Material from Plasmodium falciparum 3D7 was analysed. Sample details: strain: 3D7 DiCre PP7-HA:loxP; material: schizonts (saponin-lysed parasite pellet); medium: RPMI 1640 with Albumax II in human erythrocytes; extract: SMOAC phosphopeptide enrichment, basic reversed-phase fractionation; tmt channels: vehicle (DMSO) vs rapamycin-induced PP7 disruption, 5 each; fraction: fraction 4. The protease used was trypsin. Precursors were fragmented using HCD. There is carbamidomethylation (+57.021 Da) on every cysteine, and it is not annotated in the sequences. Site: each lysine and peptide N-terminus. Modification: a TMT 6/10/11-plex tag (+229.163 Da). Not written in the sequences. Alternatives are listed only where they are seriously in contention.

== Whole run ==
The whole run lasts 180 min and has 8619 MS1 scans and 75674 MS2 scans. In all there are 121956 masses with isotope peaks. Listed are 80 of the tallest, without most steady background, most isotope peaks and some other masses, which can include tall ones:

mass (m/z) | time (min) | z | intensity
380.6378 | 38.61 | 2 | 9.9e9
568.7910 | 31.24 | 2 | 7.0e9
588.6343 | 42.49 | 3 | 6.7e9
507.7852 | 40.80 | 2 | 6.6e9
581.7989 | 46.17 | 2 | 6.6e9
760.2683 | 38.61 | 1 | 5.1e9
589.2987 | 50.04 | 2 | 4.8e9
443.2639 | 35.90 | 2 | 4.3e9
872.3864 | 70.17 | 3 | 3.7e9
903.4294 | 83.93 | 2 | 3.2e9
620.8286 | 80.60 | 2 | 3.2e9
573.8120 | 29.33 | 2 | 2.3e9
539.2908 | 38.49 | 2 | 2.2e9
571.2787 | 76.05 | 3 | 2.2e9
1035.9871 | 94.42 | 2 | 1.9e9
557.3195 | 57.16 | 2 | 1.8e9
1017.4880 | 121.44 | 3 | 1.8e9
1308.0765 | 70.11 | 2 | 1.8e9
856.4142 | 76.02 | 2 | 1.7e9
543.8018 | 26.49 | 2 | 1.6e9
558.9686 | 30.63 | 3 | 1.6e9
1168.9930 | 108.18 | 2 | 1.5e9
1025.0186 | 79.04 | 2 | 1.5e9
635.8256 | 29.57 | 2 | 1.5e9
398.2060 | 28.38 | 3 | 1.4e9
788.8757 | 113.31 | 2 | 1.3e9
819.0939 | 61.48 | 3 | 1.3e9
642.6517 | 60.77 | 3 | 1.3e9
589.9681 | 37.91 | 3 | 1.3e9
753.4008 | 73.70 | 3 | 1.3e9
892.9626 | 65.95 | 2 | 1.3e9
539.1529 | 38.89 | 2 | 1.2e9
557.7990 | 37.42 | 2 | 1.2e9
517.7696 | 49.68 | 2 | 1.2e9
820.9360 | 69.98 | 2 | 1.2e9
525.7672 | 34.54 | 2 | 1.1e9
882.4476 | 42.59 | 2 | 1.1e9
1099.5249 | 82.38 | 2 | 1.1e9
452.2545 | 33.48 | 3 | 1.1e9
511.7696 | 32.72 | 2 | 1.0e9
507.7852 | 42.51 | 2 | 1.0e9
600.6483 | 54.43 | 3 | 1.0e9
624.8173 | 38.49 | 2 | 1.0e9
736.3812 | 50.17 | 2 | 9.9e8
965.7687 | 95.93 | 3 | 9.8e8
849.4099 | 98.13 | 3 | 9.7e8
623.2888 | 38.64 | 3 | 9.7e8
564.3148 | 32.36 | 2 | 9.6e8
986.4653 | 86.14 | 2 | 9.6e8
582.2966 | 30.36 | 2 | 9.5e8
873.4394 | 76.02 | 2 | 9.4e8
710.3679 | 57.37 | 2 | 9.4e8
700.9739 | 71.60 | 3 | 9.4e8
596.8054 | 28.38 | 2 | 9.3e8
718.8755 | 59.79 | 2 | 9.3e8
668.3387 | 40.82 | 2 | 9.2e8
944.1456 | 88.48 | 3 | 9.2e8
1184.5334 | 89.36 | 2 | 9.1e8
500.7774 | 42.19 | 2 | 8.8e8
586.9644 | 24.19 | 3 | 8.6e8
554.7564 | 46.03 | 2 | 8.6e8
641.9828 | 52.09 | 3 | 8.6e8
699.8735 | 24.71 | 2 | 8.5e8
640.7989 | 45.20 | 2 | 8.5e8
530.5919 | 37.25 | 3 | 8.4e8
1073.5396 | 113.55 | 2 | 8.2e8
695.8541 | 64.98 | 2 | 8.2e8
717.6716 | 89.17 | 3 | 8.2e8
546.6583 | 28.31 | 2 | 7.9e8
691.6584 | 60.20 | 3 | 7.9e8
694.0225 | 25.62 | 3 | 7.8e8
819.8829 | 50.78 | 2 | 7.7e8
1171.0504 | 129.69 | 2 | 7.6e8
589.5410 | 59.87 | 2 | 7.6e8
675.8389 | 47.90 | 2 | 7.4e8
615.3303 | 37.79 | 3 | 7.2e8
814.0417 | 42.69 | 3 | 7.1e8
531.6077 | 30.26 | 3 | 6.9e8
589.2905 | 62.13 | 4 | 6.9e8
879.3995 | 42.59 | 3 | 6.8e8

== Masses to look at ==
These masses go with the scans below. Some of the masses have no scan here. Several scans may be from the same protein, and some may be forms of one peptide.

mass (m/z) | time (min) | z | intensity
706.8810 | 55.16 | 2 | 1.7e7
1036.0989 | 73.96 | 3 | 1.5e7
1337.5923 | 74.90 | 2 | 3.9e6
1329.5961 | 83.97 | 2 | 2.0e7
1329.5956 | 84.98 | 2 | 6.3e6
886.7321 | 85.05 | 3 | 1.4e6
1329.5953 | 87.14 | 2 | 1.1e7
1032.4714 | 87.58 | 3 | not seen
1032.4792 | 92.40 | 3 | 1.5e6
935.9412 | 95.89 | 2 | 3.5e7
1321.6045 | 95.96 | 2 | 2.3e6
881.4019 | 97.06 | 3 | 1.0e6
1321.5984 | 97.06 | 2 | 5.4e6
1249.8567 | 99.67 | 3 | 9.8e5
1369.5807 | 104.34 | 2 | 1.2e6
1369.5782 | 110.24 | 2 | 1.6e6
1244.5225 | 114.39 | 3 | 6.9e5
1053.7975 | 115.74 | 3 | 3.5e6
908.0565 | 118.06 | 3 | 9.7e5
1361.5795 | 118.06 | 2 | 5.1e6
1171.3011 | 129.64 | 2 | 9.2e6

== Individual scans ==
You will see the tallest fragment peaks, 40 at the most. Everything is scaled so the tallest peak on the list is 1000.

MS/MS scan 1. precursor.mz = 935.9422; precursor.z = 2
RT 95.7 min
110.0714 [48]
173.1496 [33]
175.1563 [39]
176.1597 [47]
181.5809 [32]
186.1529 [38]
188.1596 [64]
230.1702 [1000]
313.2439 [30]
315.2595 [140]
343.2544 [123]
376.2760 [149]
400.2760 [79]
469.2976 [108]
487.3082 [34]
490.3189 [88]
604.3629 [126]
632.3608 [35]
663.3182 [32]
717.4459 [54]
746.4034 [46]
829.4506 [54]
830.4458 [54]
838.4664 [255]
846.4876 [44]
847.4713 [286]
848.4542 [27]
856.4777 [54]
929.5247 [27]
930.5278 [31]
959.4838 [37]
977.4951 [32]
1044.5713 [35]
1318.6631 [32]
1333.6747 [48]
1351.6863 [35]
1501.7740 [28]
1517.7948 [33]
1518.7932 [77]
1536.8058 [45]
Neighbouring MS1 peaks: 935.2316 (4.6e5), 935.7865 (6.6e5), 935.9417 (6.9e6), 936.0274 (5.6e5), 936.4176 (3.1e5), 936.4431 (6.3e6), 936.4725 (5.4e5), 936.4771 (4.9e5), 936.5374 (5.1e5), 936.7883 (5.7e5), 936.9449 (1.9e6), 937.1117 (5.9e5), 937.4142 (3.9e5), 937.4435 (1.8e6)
What each peak is: 376.2760 is y1 +K, 490.3189 is y2 +N, 604.3629 is y3 +N, 717.4459 is y4 +L, 846.4876 is y5 +E, 343.2544 is b1 +I, 400.2760 is b2 +G, 929.5247 is y6-H3PO4, 469.2976 is b3-H3PO4, 632.3608 is b4-H3PO4, 746.4034 is b5-H3PO4, 315.2595 is a1, 230.1702 is intact tag, 930.5278 is y6-H3PO4 iso1
Sequence: IGS(+79.97)YNT(+79.97)ELNNK
Conf.: very strong
Alternatives: -
Source protein: Myosin E, putative (PF3D7_0613900, C6KSY1)

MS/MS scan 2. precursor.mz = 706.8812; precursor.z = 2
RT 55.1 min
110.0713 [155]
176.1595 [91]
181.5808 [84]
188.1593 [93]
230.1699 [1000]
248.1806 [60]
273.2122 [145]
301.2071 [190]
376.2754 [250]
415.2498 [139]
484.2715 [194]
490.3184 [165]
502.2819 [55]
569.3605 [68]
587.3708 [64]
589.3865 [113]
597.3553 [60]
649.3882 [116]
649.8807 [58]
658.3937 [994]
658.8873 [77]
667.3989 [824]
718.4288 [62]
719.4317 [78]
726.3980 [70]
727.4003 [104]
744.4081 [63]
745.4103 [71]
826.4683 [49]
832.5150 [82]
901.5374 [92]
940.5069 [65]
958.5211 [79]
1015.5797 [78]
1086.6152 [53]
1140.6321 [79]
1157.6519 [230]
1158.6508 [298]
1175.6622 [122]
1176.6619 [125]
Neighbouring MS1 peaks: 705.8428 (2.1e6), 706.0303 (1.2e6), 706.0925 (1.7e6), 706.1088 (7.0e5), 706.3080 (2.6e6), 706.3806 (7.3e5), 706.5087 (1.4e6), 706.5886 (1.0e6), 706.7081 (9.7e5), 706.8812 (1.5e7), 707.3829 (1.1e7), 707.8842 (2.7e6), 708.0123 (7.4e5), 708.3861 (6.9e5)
What each peak is: 376.2754 is y1 +K, 490.3184 is y2 +N, 589.3865 is y3 +V, 718.4288 is y4 +E, 301.2071 is b1 +A, 415.2498 is b2 +N, 484.2715 is b3-H3PO4, 597.3553 is b4-H3PO4, 726.3980 is b5-H3PO4, 273.2122 is a1, 230.1699 is intact tag
Sequence: ANS(+79.97)LEVNK
Conf.: very strong
Alternatives: -
Source protein: Myosin E, putative (PF3D7_0613900, C6KSY1)

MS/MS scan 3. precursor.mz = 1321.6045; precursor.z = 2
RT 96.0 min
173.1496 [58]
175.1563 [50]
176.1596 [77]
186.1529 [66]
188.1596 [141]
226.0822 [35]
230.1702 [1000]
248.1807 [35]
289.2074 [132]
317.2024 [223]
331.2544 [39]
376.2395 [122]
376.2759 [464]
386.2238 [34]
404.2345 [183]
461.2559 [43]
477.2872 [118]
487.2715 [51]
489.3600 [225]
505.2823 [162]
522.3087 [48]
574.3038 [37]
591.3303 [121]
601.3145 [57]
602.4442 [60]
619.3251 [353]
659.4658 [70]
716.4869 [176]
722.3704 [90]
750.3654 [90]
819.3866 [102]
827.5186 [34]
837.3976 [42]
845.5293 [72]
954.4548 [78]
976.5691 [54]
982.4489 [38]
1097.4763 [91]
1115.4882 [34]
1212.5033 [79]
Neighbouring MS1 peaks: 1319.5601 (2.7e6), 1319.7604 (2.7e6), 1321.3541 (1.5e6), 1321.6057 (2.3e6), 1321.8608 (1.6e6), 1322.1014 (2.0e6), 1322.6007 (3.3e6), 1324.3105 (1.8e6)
What each peak is: 376.2759 is y1 +K, 489.3600 is y2 +L, 602.4442 is y3 +L, 659.4658 is y4 +G, 716.4869 is y5 +G, 845.5293 is y6 +E, 976.5691 is y7 +M, 317.2024 is b1 +S, 404.2345 is b2 +S, 505.2823 is b3 +T, 619.3251 is b4 +N, 750.3654 is b5 +M, 827.5186 is y6-H2O, 386.2238 is b2-H2O, 487.2715 is b3-H2O, 601.3145 is b4-H2O, 819.3866 is b6-H3PO4, 982.4489 is b7-H3PO4, 1097.4763 is b8-H3PO4, 1212.5033 is b9-H3PO4, 289.2074 is a1, 376.2395 is a2, 477.2872 is a3, 591.3303 is a4, 722.3704 is a5, 230.1702 is intact tag
Sequence: SSTNMS(+79.97)YDDNQNMEGGLLK
Conf.: strong
Alternatives: -
Source protein: Myosin E, putative (PF3D7_0613900, C6KSY1)

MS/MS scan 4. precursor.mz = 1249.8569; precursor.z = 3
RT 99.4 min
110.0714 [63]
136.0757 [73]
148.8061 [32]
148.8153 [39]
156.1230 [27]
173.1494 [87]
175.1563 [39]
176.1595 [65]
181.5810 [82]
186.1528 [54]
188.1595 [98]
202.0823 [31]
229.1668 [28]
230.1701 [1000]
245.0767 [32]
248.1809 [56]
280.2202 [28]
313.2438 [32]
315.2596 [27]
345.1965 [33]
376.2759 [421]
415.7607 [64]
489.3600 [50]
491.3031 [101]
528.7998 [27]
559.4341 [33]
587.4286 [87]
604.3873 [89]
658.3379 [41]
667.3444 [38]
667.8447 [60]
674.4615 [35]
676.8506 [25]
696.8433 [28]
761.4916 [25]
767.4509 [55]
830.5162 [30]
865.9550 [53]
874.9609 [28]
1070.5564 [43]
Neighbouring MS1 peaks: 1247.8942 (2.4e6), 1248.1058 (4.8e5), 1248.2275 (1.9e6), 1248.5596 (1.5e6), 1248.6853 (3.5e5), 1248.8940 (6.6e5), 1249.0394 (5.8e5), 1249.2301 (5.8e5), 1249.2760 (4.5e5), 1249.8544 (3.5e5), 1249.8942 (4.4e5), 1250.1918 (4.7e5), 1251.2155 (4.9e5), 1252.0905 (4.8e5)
What each peak is: 376.2759 is y1 +K, 491.3031 is y2 +D, 604.3873 is y3 +L, 767.4509 is y4 +Y, 1070.5564 is y7 +SSE, 587.4286 is b1 +K, 674.4615 is b2 +S, 761.4916 is b3 +S, 830.5162 is b4-H3PO4, 415.7607 is b4-H3PO4^2, 559.4341 is a1, 136.0757 is imm. Y, 230.1701 is intact tag
Sequence: KSSS(+79.97)S(+79.97)S(+79.97)SYDEGSSNLSNM(+15.99)DSSEYLDK
Conf.: very weak
Alternatives: KSSS(+79.97)S(+79.97)SS(+79.97)YDEGSSNLSNM(+15.99)DSSEYLDK, very weak; KSSS(+79.97)SS(+79.97)S(+79.97)YDEGSSNLSNM(+15.99)DSSEYLDK, very weak
Positional isomers that this scan does not fully resolve.
Source protein: Myosin E, putative (PF3D7_0613900, C6KSY1), if the peptide is right

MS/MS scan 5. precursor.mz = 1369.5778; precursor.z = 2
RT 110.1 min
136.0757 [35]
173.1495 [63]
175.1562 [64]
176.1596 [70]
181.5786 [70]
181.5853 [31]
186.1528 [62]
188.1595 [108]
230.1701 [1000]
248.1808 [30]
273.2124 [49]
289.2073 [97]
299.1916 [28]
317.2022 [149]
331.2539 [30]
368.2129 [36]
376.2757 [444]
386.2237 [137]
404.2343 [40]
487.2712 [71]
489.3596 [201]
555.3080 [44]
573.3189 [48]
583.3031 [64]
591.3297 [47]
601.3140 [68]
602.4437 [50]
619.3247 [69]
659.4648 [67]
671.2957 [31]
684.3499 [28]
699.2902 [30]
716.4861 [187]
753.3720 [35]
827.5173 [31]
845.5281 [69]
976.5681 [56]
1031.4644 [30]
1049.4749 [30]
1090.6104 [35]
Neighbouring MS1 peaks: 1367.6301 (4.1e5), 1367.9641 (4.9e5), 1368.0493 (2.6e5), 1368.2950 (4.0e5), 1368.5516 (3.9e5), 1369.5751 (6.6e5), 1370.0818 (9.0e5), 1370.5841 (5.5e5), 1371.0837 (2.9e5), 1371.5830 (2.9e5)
What each peak is: 376.2757 is y1 +K, 489.3596 is y2 +L, 602.4437 is y3 +L, 659.4648 is y4 +G, 716.4861 is y5 +G, 845.5281 is y6 +E, 976.5681 is y7 +M, 1090.6104 is y8 +N, 317.2022 is b1 +S, 404.2343 is b2 +S, 699.2902 is b4 +T(+79.97)N, 827.5173 is y6-H2O, 386.2237 is b2-H2O, 487.2712 is b3-H3PO4, 601.3140 is b4-H3PO4, 289.2073 is a1, 671.2957 is a4, 136.0757 is imm. Y, 230.1701 is intact tag
Sequence: SST(+79.97)NM(+15.99)S(+79.97)YDDNQNMEGGLLK
Conf.: very weak
Alternatives: SST(+79.97)NM(+15.99)SY(+79.97)DDNQNMEGGLLK, very weak; SSTNM(+15.99)S(+79.97)Y(+79.97)DDNQNMEGGLLK, very weak; SS(+79.97)TNM(+15.99)SY(+79.97)DDNQNMEGGLLK, very weak
Positional isomers that this scan does not fully resolve.
Source protein: Myosin E, putative (PF3D7_0613900, C6KSY1)

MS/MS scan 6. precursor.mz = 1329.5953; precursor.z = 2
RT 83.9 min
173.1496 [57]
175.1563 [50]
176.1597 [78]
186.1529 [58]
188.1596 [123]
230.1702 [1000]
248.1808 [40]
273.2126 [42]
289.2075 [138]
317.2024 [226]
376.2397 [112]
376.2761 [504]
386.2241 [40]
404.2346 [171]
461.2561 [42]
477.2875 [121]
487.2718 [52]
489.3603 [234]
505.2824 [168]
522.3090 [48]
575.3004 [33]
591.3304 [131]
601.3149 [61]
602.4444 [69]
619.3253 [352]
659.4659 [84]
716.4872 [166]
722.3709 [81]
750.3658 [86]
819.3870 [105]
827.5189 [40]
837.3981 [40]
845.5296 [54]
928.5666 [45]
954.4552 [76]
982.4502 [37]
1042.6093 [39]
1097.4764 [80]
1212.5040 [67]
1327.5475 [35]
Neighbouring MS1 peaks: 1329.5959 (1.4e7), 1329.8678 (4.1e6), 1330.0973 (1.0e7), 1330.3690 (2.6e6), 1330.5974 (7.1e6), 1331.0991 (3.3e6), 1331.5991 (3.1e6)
Compared with scan 3, the neutral mass is about 15.98 Da heavier. Recurring here: that scan's b4, b5, y1, y2, y3, y4, y5 and y6.
What each peak is: 376.2761 is y1 +K, 489.3603 is y2 +L, 602.4444 is y3 +L, 659.4659 is y4 +G, 716.4872 is y5 +G, 845.5296 is y6 +E, 317.2024 is b1 +S, 404.2346 is b2 +S, 505.2824 is b3 +T, 619.3253 is b4 +N, 750.3658 is b5 +M, 827.5189 is y6-H2O, 928.5666 is y7-CH4SO, 1042.6093 is y8-CH4SO, 386.2241 is b2-H2O, 487.2718 is b3-H2O, 601.3149 is b4-H2O, 819.3870 is b6-H3PO4, 982.4502 is b7-H3PO4, 1097.4764 is b8-H3PO4, 1212.5040 is b9-H3PO4, 289.2075 is a1, 376.2397 is a2, 477.2875 is a3, 591.3304 is a4, 722.3709 is a5, 230.1702 is intact tag
Sequence: SSTNMS(+79.97)YDDNQNM(+15.99)EGGLLK
Conf.: very strong
Alternatives: -
Source protein: Myosin E, putative (PF3D7_0613900, C6KSY1)

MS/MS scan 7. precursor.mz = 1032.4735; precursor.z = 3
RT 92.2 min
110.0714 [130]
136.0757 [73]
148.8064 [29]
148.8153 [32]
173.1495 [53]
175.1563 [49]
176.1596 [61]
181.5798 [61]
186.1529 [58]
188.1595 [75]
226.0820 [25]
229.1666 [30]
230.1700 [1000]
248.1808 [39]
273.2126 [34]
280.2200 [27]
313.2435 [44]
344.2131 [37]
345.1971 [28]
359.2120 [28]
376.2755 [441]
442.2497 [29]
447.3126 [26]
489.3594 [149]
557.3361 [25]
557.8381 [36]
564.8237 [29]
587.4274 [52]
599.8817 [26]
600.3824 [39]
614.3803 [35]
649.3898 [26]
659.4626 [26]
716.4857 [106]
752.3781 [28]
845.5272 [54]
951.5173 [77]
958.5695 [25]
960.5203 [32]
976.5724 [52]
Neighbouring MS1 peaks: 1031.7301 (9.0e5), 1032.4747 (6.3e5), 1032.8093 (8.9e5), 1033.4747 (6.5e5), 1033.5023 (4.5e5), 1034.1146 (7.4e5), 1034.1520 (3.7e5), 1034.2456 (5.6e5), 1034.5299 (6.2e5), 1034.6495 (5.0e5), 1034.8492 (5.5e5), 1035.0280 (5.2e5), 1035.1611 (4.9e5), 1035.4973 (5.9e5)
What each peak is: 376.2755 is y1 +K, 489.3594 is y2 +L, 659.4626 is y4 +GL, 716.4857 is y5 +G, 845.5272 is y6 +E, 976.5724 is y7 +M, 587.4274 is b1 +K, 958.5695 is b5-H3PO4, 136.0757 is imm. Y, 230.1700 is intact tag
Sequence: KSS(+79.97)TNM(+15.99)S(+79.97)YDDNQNMEGGLLK
Conf.: very weak
Alternatives: KS(+79.97)STNM(+15.99)S(+79.97)YDDNQNMEGGLLK, very weak; KSST(+79.97)NM(+15.99)S(+79.97)YDDNQNMEGGLLK, very weak; KSS(+79.97)TNM(+15.99)SY(+79.97)DDNQNMEGGLLK, very weak
Positional isomers that this scan does not fully resolve.
Source protein: Myosin E, putative (PF3D7_0613900, C6KSY1), if the peptide is right

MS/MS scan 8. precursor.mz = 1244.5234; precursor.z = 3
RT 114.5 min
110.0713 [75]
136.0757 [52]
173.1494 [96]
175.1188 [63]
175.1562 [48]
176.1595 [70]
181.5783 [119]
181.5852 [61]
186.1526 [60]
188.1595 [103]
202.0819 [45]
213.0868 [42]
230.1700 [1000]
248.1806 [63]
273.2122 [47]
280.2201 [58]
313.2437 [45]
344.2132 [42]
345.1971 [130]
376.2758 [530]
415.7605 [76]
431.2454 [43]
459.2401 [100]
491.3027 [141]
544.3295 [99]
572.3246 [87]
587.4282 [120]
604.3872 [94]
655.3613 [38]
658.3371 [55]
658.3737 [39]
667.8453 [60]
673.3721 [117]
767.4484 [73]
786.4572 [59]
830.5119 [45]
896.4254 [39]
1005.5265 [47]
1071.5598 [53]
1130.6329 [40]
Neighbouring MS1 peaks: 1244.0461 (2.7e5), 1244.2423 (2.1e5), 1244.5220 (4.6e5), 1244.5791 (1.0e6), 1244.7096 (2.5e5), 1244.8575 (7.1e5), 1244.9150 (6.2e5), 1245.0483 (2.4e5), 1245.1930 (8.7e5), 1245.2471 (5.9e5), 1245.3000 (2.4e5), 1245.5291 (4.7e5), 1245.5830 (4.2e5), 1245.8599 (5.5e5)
What each peak is: no ion series assigned
Sequence: unidentified

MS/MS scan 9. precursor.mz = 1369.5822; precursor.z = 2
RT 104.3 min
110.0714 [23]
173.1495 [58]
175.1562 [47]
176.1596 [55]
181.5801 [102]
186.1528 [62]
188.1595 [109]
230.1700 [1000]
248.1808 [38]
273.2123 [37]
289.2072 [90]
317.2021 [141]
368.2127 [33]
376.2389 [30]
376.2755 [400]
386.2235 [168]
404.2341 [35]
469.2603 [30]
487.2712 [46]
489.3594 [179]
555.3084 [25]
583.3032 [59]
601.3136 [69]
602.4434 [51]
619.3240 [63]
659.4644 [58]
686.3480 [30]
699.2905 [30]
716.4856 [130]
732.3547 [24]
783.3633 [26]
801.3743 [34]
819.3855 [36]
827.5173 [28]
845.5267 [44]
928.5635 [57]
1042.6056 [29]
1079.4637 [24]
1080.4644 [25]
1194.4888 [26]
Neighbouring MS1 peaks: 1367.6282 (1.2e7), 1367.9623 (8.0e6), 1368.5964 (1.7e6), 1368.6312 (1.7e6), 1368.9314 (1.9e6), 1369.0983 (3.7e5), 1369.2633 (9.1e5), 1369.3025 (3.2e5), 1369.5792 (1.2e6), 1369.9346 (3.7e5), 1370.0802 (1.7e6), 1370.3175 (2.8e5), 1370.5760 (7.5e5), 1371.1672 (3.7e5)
Relative to scan 6, the neutral mass is about 79.97 Da heavier. Recurring here: that scan's b1, b2, y1, y2, y3, y4, y5 and y6. Moved by the same mass: that scan's b4 to 699.2905.
What each peak is: 376.2755 is y1 +K, 489.3594 is y2 +L, 602.4434 is y3 +L, 659.4644 is y4 +G, 716.4856 is y5 +G, 845.5267 is y6 +E, 317.2021 is b1 +S, 404.2341 is b2 +S, 699.2905 is b4 +T(+79.97)N, 827.5173 is y6-H2O, 928.5635 is y7-CH4SO, 1042.6056 is y8-CH4SO, 386.2235 is b2-H2O, 487.2712 is b3-H3PO4, 601.3136 is b4-H3PO4, 732.3547 is b5-H3PO4, 819.3855 is b6-H3PO4, 289.2072 is a1, 376.2389 is a2, 230.1700 is intact tag
Sequence: SST(+79.97)NMSY(+79.97)DDNQNM(+15.99)EGGLLK
Conf.: weak
Alternatives: SS(+79.97)TNMSY(+79.97)DDNQNM(+15.99)EGGLLK, very weak; SSTNMS(+79.97)Y(+79.97)DDNQNM(+15.99)EGGLLK, very weak
Positional isomers that this scan does not fully resolve.
Source protein: Myosin E, putative (PF3D7_0613900, C6KSY1)

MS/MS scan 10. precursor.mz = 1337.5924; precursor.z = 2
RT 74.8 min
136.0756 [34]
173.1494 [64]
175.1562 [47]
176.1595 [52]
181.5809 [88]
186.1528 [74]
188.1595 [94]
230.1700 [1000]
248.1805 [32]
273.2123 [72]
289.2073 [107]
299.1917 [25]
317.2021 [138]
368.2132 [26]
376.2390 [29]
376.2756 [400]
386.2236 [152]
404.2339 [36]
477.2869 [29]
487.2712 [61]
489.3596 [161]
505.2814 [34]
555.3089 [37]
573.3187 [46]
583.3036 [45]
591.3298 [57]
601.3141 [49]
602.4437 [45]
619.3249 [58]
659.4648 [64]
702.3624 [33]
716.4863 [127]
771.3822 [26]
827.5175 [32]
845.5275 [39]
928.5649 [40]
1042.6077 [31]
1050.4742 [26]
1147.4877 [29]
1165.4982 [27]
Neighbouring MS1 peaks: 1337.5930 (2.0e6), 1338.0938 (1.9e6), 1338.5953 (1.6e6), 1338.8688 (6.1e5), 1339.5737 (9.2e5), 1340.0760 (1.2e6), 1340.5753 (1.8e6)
Against scan 6, the neutral mass is about 15.99 Da heavier. The peaks in common include that scan's b3, b4, y1, y2, y3, y4, y5 and y6.
What each peak is: 376.2756 is y1 +K, 489.3596 is y2 +L, 602.4437 is y3 +L, 659.4648 is y4 +G, 716.4863 is y5 +G, 845.5275 is y6 +E, 317.2021 is b1 +S, 404.2339 is b2 +S, 505.2814 is b3 +T, 619.3249 is b4 +N, 827.5175 is y6-H2O, 928.5649 is y7-CH4SO, 1042.6077 is y8-CH4SO, 386.2236 is b2-H2O, 487.2712 is b3-H2O, 601.3141 is b4-H2O, 702.3624 is b5-CH4SO, 289.2073 is a1, 376.2390 is a2, 477.2869 is a3, 591.3298 is a4, 136.0756 is imm. Y, 230.1700 is intact tag
Sequence: SSTNM(+15.99)S(+79.97)YDDNQNM(+15.99)EGGLLK
Conf.: moderate
Alternatives: SSTNM(+15.99)SY(+79.97)DDNQNM(+15.99)EGGLLK, very weak
Positional isomers that this scan does not fully resolve.
Source protein: Myosin E, putative (PF3D7_0613900, C6KSY1)

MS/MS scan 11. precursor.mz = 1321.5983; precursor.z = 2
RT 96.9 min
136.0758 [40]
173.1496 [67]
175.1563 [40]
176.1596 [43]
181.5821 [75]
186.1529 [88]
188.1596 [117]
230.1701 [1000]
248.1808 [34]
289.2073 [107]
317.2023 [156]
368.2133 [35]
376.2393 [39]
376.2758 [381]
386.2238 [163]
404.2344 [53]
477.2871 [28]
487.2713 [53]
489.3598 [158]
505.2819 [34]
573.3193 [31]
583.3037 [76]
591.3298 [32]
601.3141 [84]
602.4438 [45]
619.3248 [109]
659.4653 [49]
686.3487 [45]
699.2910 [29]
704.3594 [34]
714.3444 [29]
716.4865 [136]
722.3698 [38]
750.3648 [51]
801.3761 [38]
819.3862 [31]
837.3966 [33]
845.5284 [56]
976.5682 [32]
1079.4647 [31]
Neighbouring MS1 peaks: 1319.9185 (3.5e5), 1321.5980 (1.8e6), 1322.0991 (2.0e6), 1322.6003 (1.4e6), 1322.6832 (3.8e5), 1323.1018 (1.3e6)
The same precursor as scan 3. A modification may sit on another residue here, which would move the fragments between the two sites. Recurring here: scan 3's b5, y1, y2, y3, y4, y5, y6 and y7.
What each peak is: 376.2758 is y1 +K, 489.3598 is y2 +L, 602.4438 is y3 +L, 659.4653 is y4 +G, 716.4865 is y5 +G, 845.5284 is y6 +E, 976.5682 is y7 +M, 317.2023 is b1 +S, 404.2344 is b2 +S, 505.2819 is b3 +T, 619.3248 is b4 +N, 750.3648 is b5 +M, 837.3966 is b6 +S, 386.2238 is b2-H2O, 487.2713 is b3-H2O, 601.3141 is b4-H2O, 819.3862 is b6-H2O, 289.2073 is a1, 376.2393 is a2, 477.2871 is a3, 591.3298 is a4, 722.3698 is a5, 136.0758 is imm. Y, 230.1701 is intact tag
Sequence: SSTNMSY(+79.97)DDNQNMEGGLLK
Conf.: strong
Alternatives: SSTNMS(+79.97)YDDNQNMEGGLLK, very weak
Positional isomers that this scan does not fully resolve.
Source protein: Myosin E, putative (PF3D7_0613900, C6KSY1)

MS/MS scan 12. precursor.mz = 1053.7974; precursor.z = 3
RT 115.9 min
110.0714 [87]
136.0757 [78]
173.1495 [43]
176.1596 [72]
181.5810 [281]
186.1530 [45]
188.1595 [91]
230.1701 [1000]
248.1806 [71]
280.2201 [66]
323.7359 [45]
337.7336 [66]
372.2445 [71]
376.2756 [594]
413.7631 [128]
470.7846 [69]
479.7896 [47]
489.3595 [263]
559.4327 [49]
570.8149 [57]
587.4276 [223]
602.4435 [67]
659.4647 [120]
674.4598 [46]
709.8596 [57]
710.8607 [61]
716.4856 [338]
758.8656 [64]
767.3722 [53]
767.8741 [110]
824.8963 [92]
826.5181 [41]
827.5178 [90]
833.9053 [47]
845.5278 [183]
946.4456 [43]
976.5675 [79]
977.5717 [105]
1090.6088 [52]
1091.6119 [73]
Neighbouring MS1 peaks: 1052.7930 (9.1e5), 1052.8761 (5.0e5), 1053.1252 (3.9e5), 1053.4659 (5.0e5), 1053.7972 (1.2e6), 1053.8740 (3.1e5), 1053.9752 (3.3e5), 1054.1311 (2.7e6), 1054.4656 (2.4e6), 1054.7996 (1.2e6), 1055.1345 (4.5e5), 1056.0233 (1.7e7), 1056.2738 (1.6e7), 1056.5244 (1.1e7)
Against scan 3, the neutral mass is about 517.18 Da heavier. The peaks in common include scan 3's y1, y2, y3, y4, y5, y6 and y7.
What each peak is: 376.2756 is y1 +K, 489.3595 is y2 +L, 602.4435 is y3 +L, 659.4647 is y4 +G, 716.4856 is y5 +G, 845.5278 is y6 +E, 976.5675 is y7 +M, 1090.6088 is y8 +N, 587.4276 is b1 +K, 674.4598 is b2 +S, 337.7336 is b2^2, 827.5178 is y6-H2O, 372.2445 is b3-H3PO4^2, 479.7896 is b5-H3PO4^2, 559.4327 is a1, 136.0757 is imm. Y, 230.1701 is intact tag
Sequence: KSS(+79.97)TNMS(+79.97)Y(+79.97)DDNQNMEGGLLK
Conf.: moderate
Alternatives: KSST(+79.97)NMS(+79.97)Y(+79.97)DDNQNMEGGLLK, very weak; KSS(+79.97)T(+79.97)NMS(+79.97)YDDNQNMEGGLLK, very weak
Positional isomers that this scan does not fully resolve.
Source protein: Myosin E, putative (PF3D7_0613900, C6KSY1)

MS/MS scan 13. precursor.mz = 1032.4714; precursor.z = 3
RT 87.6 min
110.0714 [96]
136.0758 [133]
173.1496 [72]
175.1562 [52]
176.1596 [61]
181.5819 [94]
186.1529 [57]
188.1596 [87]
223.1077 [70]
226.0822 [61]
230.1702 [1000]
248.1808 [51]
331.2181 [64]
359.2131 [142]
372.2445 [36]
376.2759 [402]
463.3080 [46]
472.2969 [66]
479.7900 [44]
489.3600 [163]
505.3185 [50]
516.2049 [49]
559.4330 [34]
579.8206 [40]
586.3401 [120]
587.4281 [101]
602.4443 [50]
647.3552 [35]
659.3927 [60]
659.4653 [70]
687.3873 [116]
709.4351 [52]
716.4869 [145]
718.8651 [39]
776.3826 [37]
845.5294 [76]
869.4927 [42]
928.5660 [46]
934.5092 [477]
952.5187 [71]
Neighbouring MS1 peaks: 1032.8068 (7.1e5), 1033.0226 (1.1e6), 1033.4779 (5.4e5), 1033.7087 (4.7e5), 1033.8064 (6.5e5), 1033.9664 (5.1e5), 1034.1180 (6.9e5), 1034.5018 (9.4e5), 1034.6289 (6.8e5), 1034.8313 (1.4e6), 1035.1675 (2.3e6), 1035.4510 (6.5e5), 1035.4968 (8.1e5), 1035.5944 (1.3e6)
What each peak is: 376.2759 is y1 +K, 489.3600 is y2 +L, 602.4443 is y3 +L, 659.4653 is y4 +G, 716.4869 is y5 +G, 845.5294 is y6 +E, 587.4281 is b1 +K, 372.2445 is b3-H3PO4^2, 479.7900 is b5-H3PO4^2, 559.4330 is a1, 136.0758 is imm. Y, 230.1702 is intact tag
Sequence: KSS(+79.97)TNM(+15.99)S(+79.97)YDDNQNMEGGLLK
Conf.: very weak
Alternatives: KS(+79.97)STNM(+15.99)S(+79.97)YDDNQNMEGGLLK, very weak; KSS(+79.97)TNM(+15.99)SY(+79.97)DDNQNMEGGLLK, very weak; KS(+79.97)STNM(+15.99)SY(+79.97)DDNQNMEGGLLK, very weak
Positional isomers that this scan does not fully resolve.
Source protein: Myosin E, putative (PF3D7_0613900, C6KSY1), if the peptide is right

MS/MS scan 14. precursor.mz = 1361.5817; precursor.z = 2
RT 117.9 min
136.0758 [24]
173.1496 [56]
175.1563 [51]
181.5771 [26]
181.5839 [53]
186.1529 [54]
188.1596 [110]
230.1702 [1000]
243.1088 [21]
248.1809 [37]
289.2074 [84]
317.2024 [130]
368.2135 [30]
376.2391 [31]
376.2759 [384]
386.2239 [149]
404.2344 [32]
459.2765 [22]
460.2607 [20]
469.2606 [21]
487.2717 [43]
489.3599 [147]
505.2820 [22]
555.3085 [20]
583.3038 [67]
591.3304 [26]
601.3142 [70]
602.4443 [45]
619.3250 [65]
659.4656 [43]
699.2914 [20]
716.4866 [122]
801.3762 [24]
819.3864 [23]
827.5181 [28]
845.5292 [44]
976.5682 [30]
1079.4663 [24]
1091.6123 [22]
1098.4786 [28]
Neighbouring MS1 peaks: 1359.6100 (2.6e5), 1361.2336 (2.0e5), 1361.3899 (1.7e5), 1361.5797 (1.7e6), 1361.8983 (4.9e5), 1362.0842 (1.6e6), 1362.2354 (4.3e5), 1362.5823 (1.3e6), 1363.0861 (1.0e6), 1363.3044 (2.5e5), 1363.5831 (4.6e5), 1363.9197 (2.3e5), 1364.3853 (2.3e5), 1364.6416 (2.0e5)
Against scan 3, the neutral mass is about 79.95 Da heavier. The peaks in common include scan 3's b4, y1, y2, y3, y4, y5, y6 and y7.
What each peak is: 376.2759 is y1 +K, 489.3599 is y2 +L, 602.4443 is y3 +L, 659.4656 is y4 +G, 716.4866 is y5 +G, 845.5292 is y6 +E, 976.5682 is y7 +M, 317.2024 is b1 +S, 404.2344 is b2 +S, 505.2820 is b3 +T, 619.3250 is b4 +N, 827.5181 is y6-H2O, 386.2239 is b2-H2O, 487.2717 is b3-H2O, 601.3142 is b4-H2O, 819.3864 is b6-H3PO4, 289.2074 is a1, 376.2391 is a2, 591.3304 is a4, 243.1088 is internal NQ, 136.0758 is imm. Y, 230.1702 is intact tag
Sequence: SSTNMS(+79.97)Y(+79.97)DDNQNMEGGLLK
Conf.: strong
Alternatives: SST(+79.97)NMSY(+79.97)DDNQNMEGGLLK, very weak
Positional isomers that this scan does not fully resolve.
Source protein: Myosin E, putative (PF3D7_0613900, C6KSY1)

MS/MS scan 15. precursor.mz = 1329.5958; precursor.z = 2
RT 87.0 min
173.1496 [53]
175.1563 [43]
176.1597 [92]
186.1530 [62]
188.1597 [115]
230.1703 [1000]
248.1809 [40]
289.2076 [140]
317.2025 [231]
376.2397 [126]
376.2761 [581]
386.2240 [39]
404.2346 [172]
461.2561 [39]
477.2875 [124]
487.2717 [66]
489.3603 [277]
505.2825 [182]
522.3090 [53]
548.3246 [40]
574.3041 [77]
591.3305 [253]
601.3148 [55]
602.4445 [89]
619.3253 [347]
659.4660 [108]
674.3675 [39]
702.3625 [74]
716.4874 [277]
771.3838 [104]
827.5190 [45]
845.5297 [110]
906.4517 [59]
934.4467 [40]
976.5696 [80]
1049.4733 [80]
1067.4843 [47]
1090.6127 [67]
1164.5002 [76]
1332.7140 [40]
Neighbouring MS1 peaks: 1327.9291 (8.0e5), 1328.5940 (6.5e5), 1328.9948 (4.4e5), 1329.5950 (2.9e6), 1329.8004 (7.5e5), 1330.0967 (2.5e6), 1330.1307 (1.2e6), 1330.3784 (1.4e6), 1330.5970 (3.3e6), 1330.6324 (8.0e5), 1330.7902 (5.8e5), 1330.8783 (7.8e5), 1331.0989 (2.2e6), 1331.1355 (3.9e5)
Same precursor as scan 6, but 3 min later. A modification may sit on another residue here, which would move the fragments between the two sites. The peaks in common include that scan's b3, b4, y1, y2, y3, y4, y5 and y6.
What each peak is: 376.2761 is y1 +K, 489.3603 is y2 +L, 602.4445 is y3 +L, 659.4660 is y4 +G, 716.4874 is y5 +G, 845.5297 is y6 +E, 976.5696 is y7 +M, 1090.6127 is y8 +N, 1332.7140 is y10 +NQ, 317.2025 is b1 +S, 404.2346 is b2 +S, 505.2825 is b3 +T, 619.3253 is b4 +N, 827.5190 is y6-H2O, 386.2240 is b2-H2O, 487.2717 is b3-H2O, 601.3148 is b4-H2O, 702.3625 is b5-CH4SO, 289.2076 is a1, 376.2397 is a2, 477.2875 is a3, 591.3305 is a4, 230.1703 is intact tag
Sequence: SSTNM(+15.99)S(+79.97)YDDNQNMEGGLLK
Conf.: moderate
Alternatives: SSTNM(+15.99)SY(+79.97)DDNQNMEGGLLK, very weak
Positional isomers that this scan does not fully resolve.
Source protein: Myosin E, putative (PF3D7_0613900, C6KSY1)

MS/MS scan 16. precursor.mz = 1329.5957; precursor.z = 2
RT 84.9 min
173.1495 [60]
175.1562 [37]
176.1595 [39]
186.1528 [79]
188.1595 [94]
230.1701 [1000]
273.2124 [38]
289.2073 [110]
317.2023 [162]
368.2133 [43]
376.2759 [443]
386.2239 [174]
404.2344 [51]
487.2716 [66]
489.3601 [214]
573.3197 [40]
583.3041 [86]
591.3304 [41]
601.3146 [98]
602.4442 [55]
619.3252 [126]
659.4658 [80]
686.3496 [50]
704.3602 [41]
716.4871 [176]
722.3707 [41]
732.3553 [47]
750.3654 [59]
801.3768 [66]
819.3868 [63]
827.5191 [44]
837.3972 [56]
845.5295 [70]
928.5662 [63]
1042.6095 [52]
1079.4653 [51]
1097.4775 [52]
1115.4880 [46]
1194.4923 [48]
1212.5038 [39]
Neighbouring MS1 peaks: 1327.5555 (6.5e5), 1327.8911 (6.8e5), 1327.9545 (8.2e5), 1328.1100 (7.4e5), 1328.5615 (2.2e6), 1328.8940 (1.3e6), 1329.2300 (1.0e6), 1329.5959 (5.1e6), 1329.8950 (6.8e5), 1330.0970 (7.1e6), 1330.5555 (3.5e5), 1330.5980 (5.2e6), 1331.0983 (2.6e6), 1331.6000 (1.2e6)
Same precursor as scan 6. The peaks in common include that scan's b4, b5, y1, y2, y3, y4, y5 and y6.
What each peak is: 376.2759 is y1 +K, 489.3601 is y2 +L, 602.4442 is y3 +L, 659.4658 is y4 +G, 716.4871 is y5 +G, 845.5295 is y6 +E, 317.2023 is b1 +S, 404.2344 is b2 +S, 619.3252 is b4 +TN, 750.3654 is b5 +M, 827.5191 is y6-H2O, 928.5662 is y7-CH4SO, 1042.6095 is y8-CH4SO, 386.2239 is b2-H2O, 487.2716 is b3-H2O, 601.3146 is b4-H2O, 732.3553 is b5-H2O, 819.3868 is b6-H3PO4, 1097.4775 is b8-H3PO4, 1212.5038 is b9-H3PO4, 289.2073 is a1, 591.3304 is a4, 722.3707 is a5, 230.1701 is intact tag
Sequence: SSTNMS(+79.97)YDDNQNM(+15.99)EGGLLK
Conf.: very strong
Alternatives: -
Source protein: Myosin E, putative (PF3D7_0613900, C6KSY1)

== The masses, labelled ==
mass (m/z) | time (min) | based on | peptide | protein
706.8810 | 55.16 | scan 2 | ANS(+79.97)LEVNK | Myosin E, putative (C6KSY1)
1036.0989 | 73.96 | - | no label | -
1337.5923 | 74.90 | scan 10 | SSTNM(+15.99)S(+79.97)YDDNQNM(+15.99)EGGLLK (site uncertain) | Myosin E, putative (C6KSY1)
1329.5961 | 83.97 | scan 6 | SSTNMS(+79.97)YDDNQNM(+15.99)EGGLLK | Myosin E, putative (C6KSY1)
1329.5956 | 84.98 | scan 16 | SSTNMS(+79.97)YDDNQNM(+15.99)EGGLLK | Myosin E, putative (C6KSY1)
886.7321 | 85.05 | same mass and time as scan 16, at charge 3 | SSTNMS(+79.97)YDDNQNM(+15.99)EGGLLK | Myosin E, putative (C6KSY1)
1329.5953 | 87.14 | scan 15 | SSTNM(+15.99)S(+79.97)YDDNQNMEGGLLK (site uncertain) | Myosin E, putative (C6KSY1)
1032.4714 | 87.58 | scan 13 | KSS(+79.97)TNM(+15.99)S(+79.97)YDDNQNMEGGLLK (only a guess) | Myosin E, putative (C6KSY1), if the peptide is right
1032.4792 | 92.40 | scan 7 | KSS(+79.97)TNM(+15.99)S(+79.97)YDDNQNMEGGLLK (only a guess) | Myosin E, putative (C6KSY1), if the peptide is right
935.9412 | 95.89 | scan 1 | IGS(+79.97)YNT(+79.97)ELNNK | Myosin E, putative (C6KSY1)
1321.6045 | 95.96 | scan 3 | SSTNMS(+79.97)YDDNQNMEGGLLK | Myosin E, putative (C6KSY1)
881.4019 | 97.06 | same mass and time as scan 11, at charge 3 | SSTNMSY(+79.97)DDNQNMEGGLLK (site uncertain) | Myosin E, putative (C6KSY1)
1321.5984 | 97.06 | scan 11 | SSTNMSY(+79.97)DDNQNMEGGLLK (site uncertain) | Myosin E, putative (C6KSY1)
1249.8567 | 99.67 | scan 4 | KSSS(+79.97)S(+79.97)S(+79.97)SYDEGSSNLSNM(+15.99)DSSEYLDK (only a guess) | Myosin E, putative (C6KSY1), if the peptide is right
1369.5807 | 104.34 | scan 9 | SST(+79.97)NMSY(+79.97)DDNQNM(+15.99)EGGLLK (site uncertain) | Myosin E, putative (C6KSY1)
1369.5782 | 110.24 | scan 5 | SST(+79.97)NM(+15.99)S(+79.97)YDDNQNMEGGLLK (site uncertain) | Myosin E, putative (C6KSY1)
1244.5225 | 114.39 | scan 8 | no label | -
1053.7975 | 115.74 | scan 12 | KSS(+79.97)TNMS(+79.97)Y(+79.97)DDNQNMEGGLLK (site uncertain) | Myosin E, putative (C6KSY1)
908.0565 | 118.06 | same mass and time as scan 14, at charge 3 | SSTNMS(+79.97)Y(+79.97)DDNQNMEGGLLK (site uncertain) | Myosin E, putative (C6KSY1)
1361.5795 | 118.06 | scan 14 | SSTNMS(+79.97)Y(+79.97)DDNQNMEGGLLK (site uncertain) | Myosin E, putative (C6KSY1)
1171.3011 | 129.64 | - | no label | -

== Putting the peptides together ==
- Scans 1, 2, 3, 5, 6, 9, 10, 11, 12, 14, 15 and 16: 4 peptides of Myosin E, putative (PF3D7_0613900, C6KSY1). These scans cover residues 646-653, 977-987 and 1007-1026 of its 2153 residues. Scans 4, 7 and 13 may belong here too.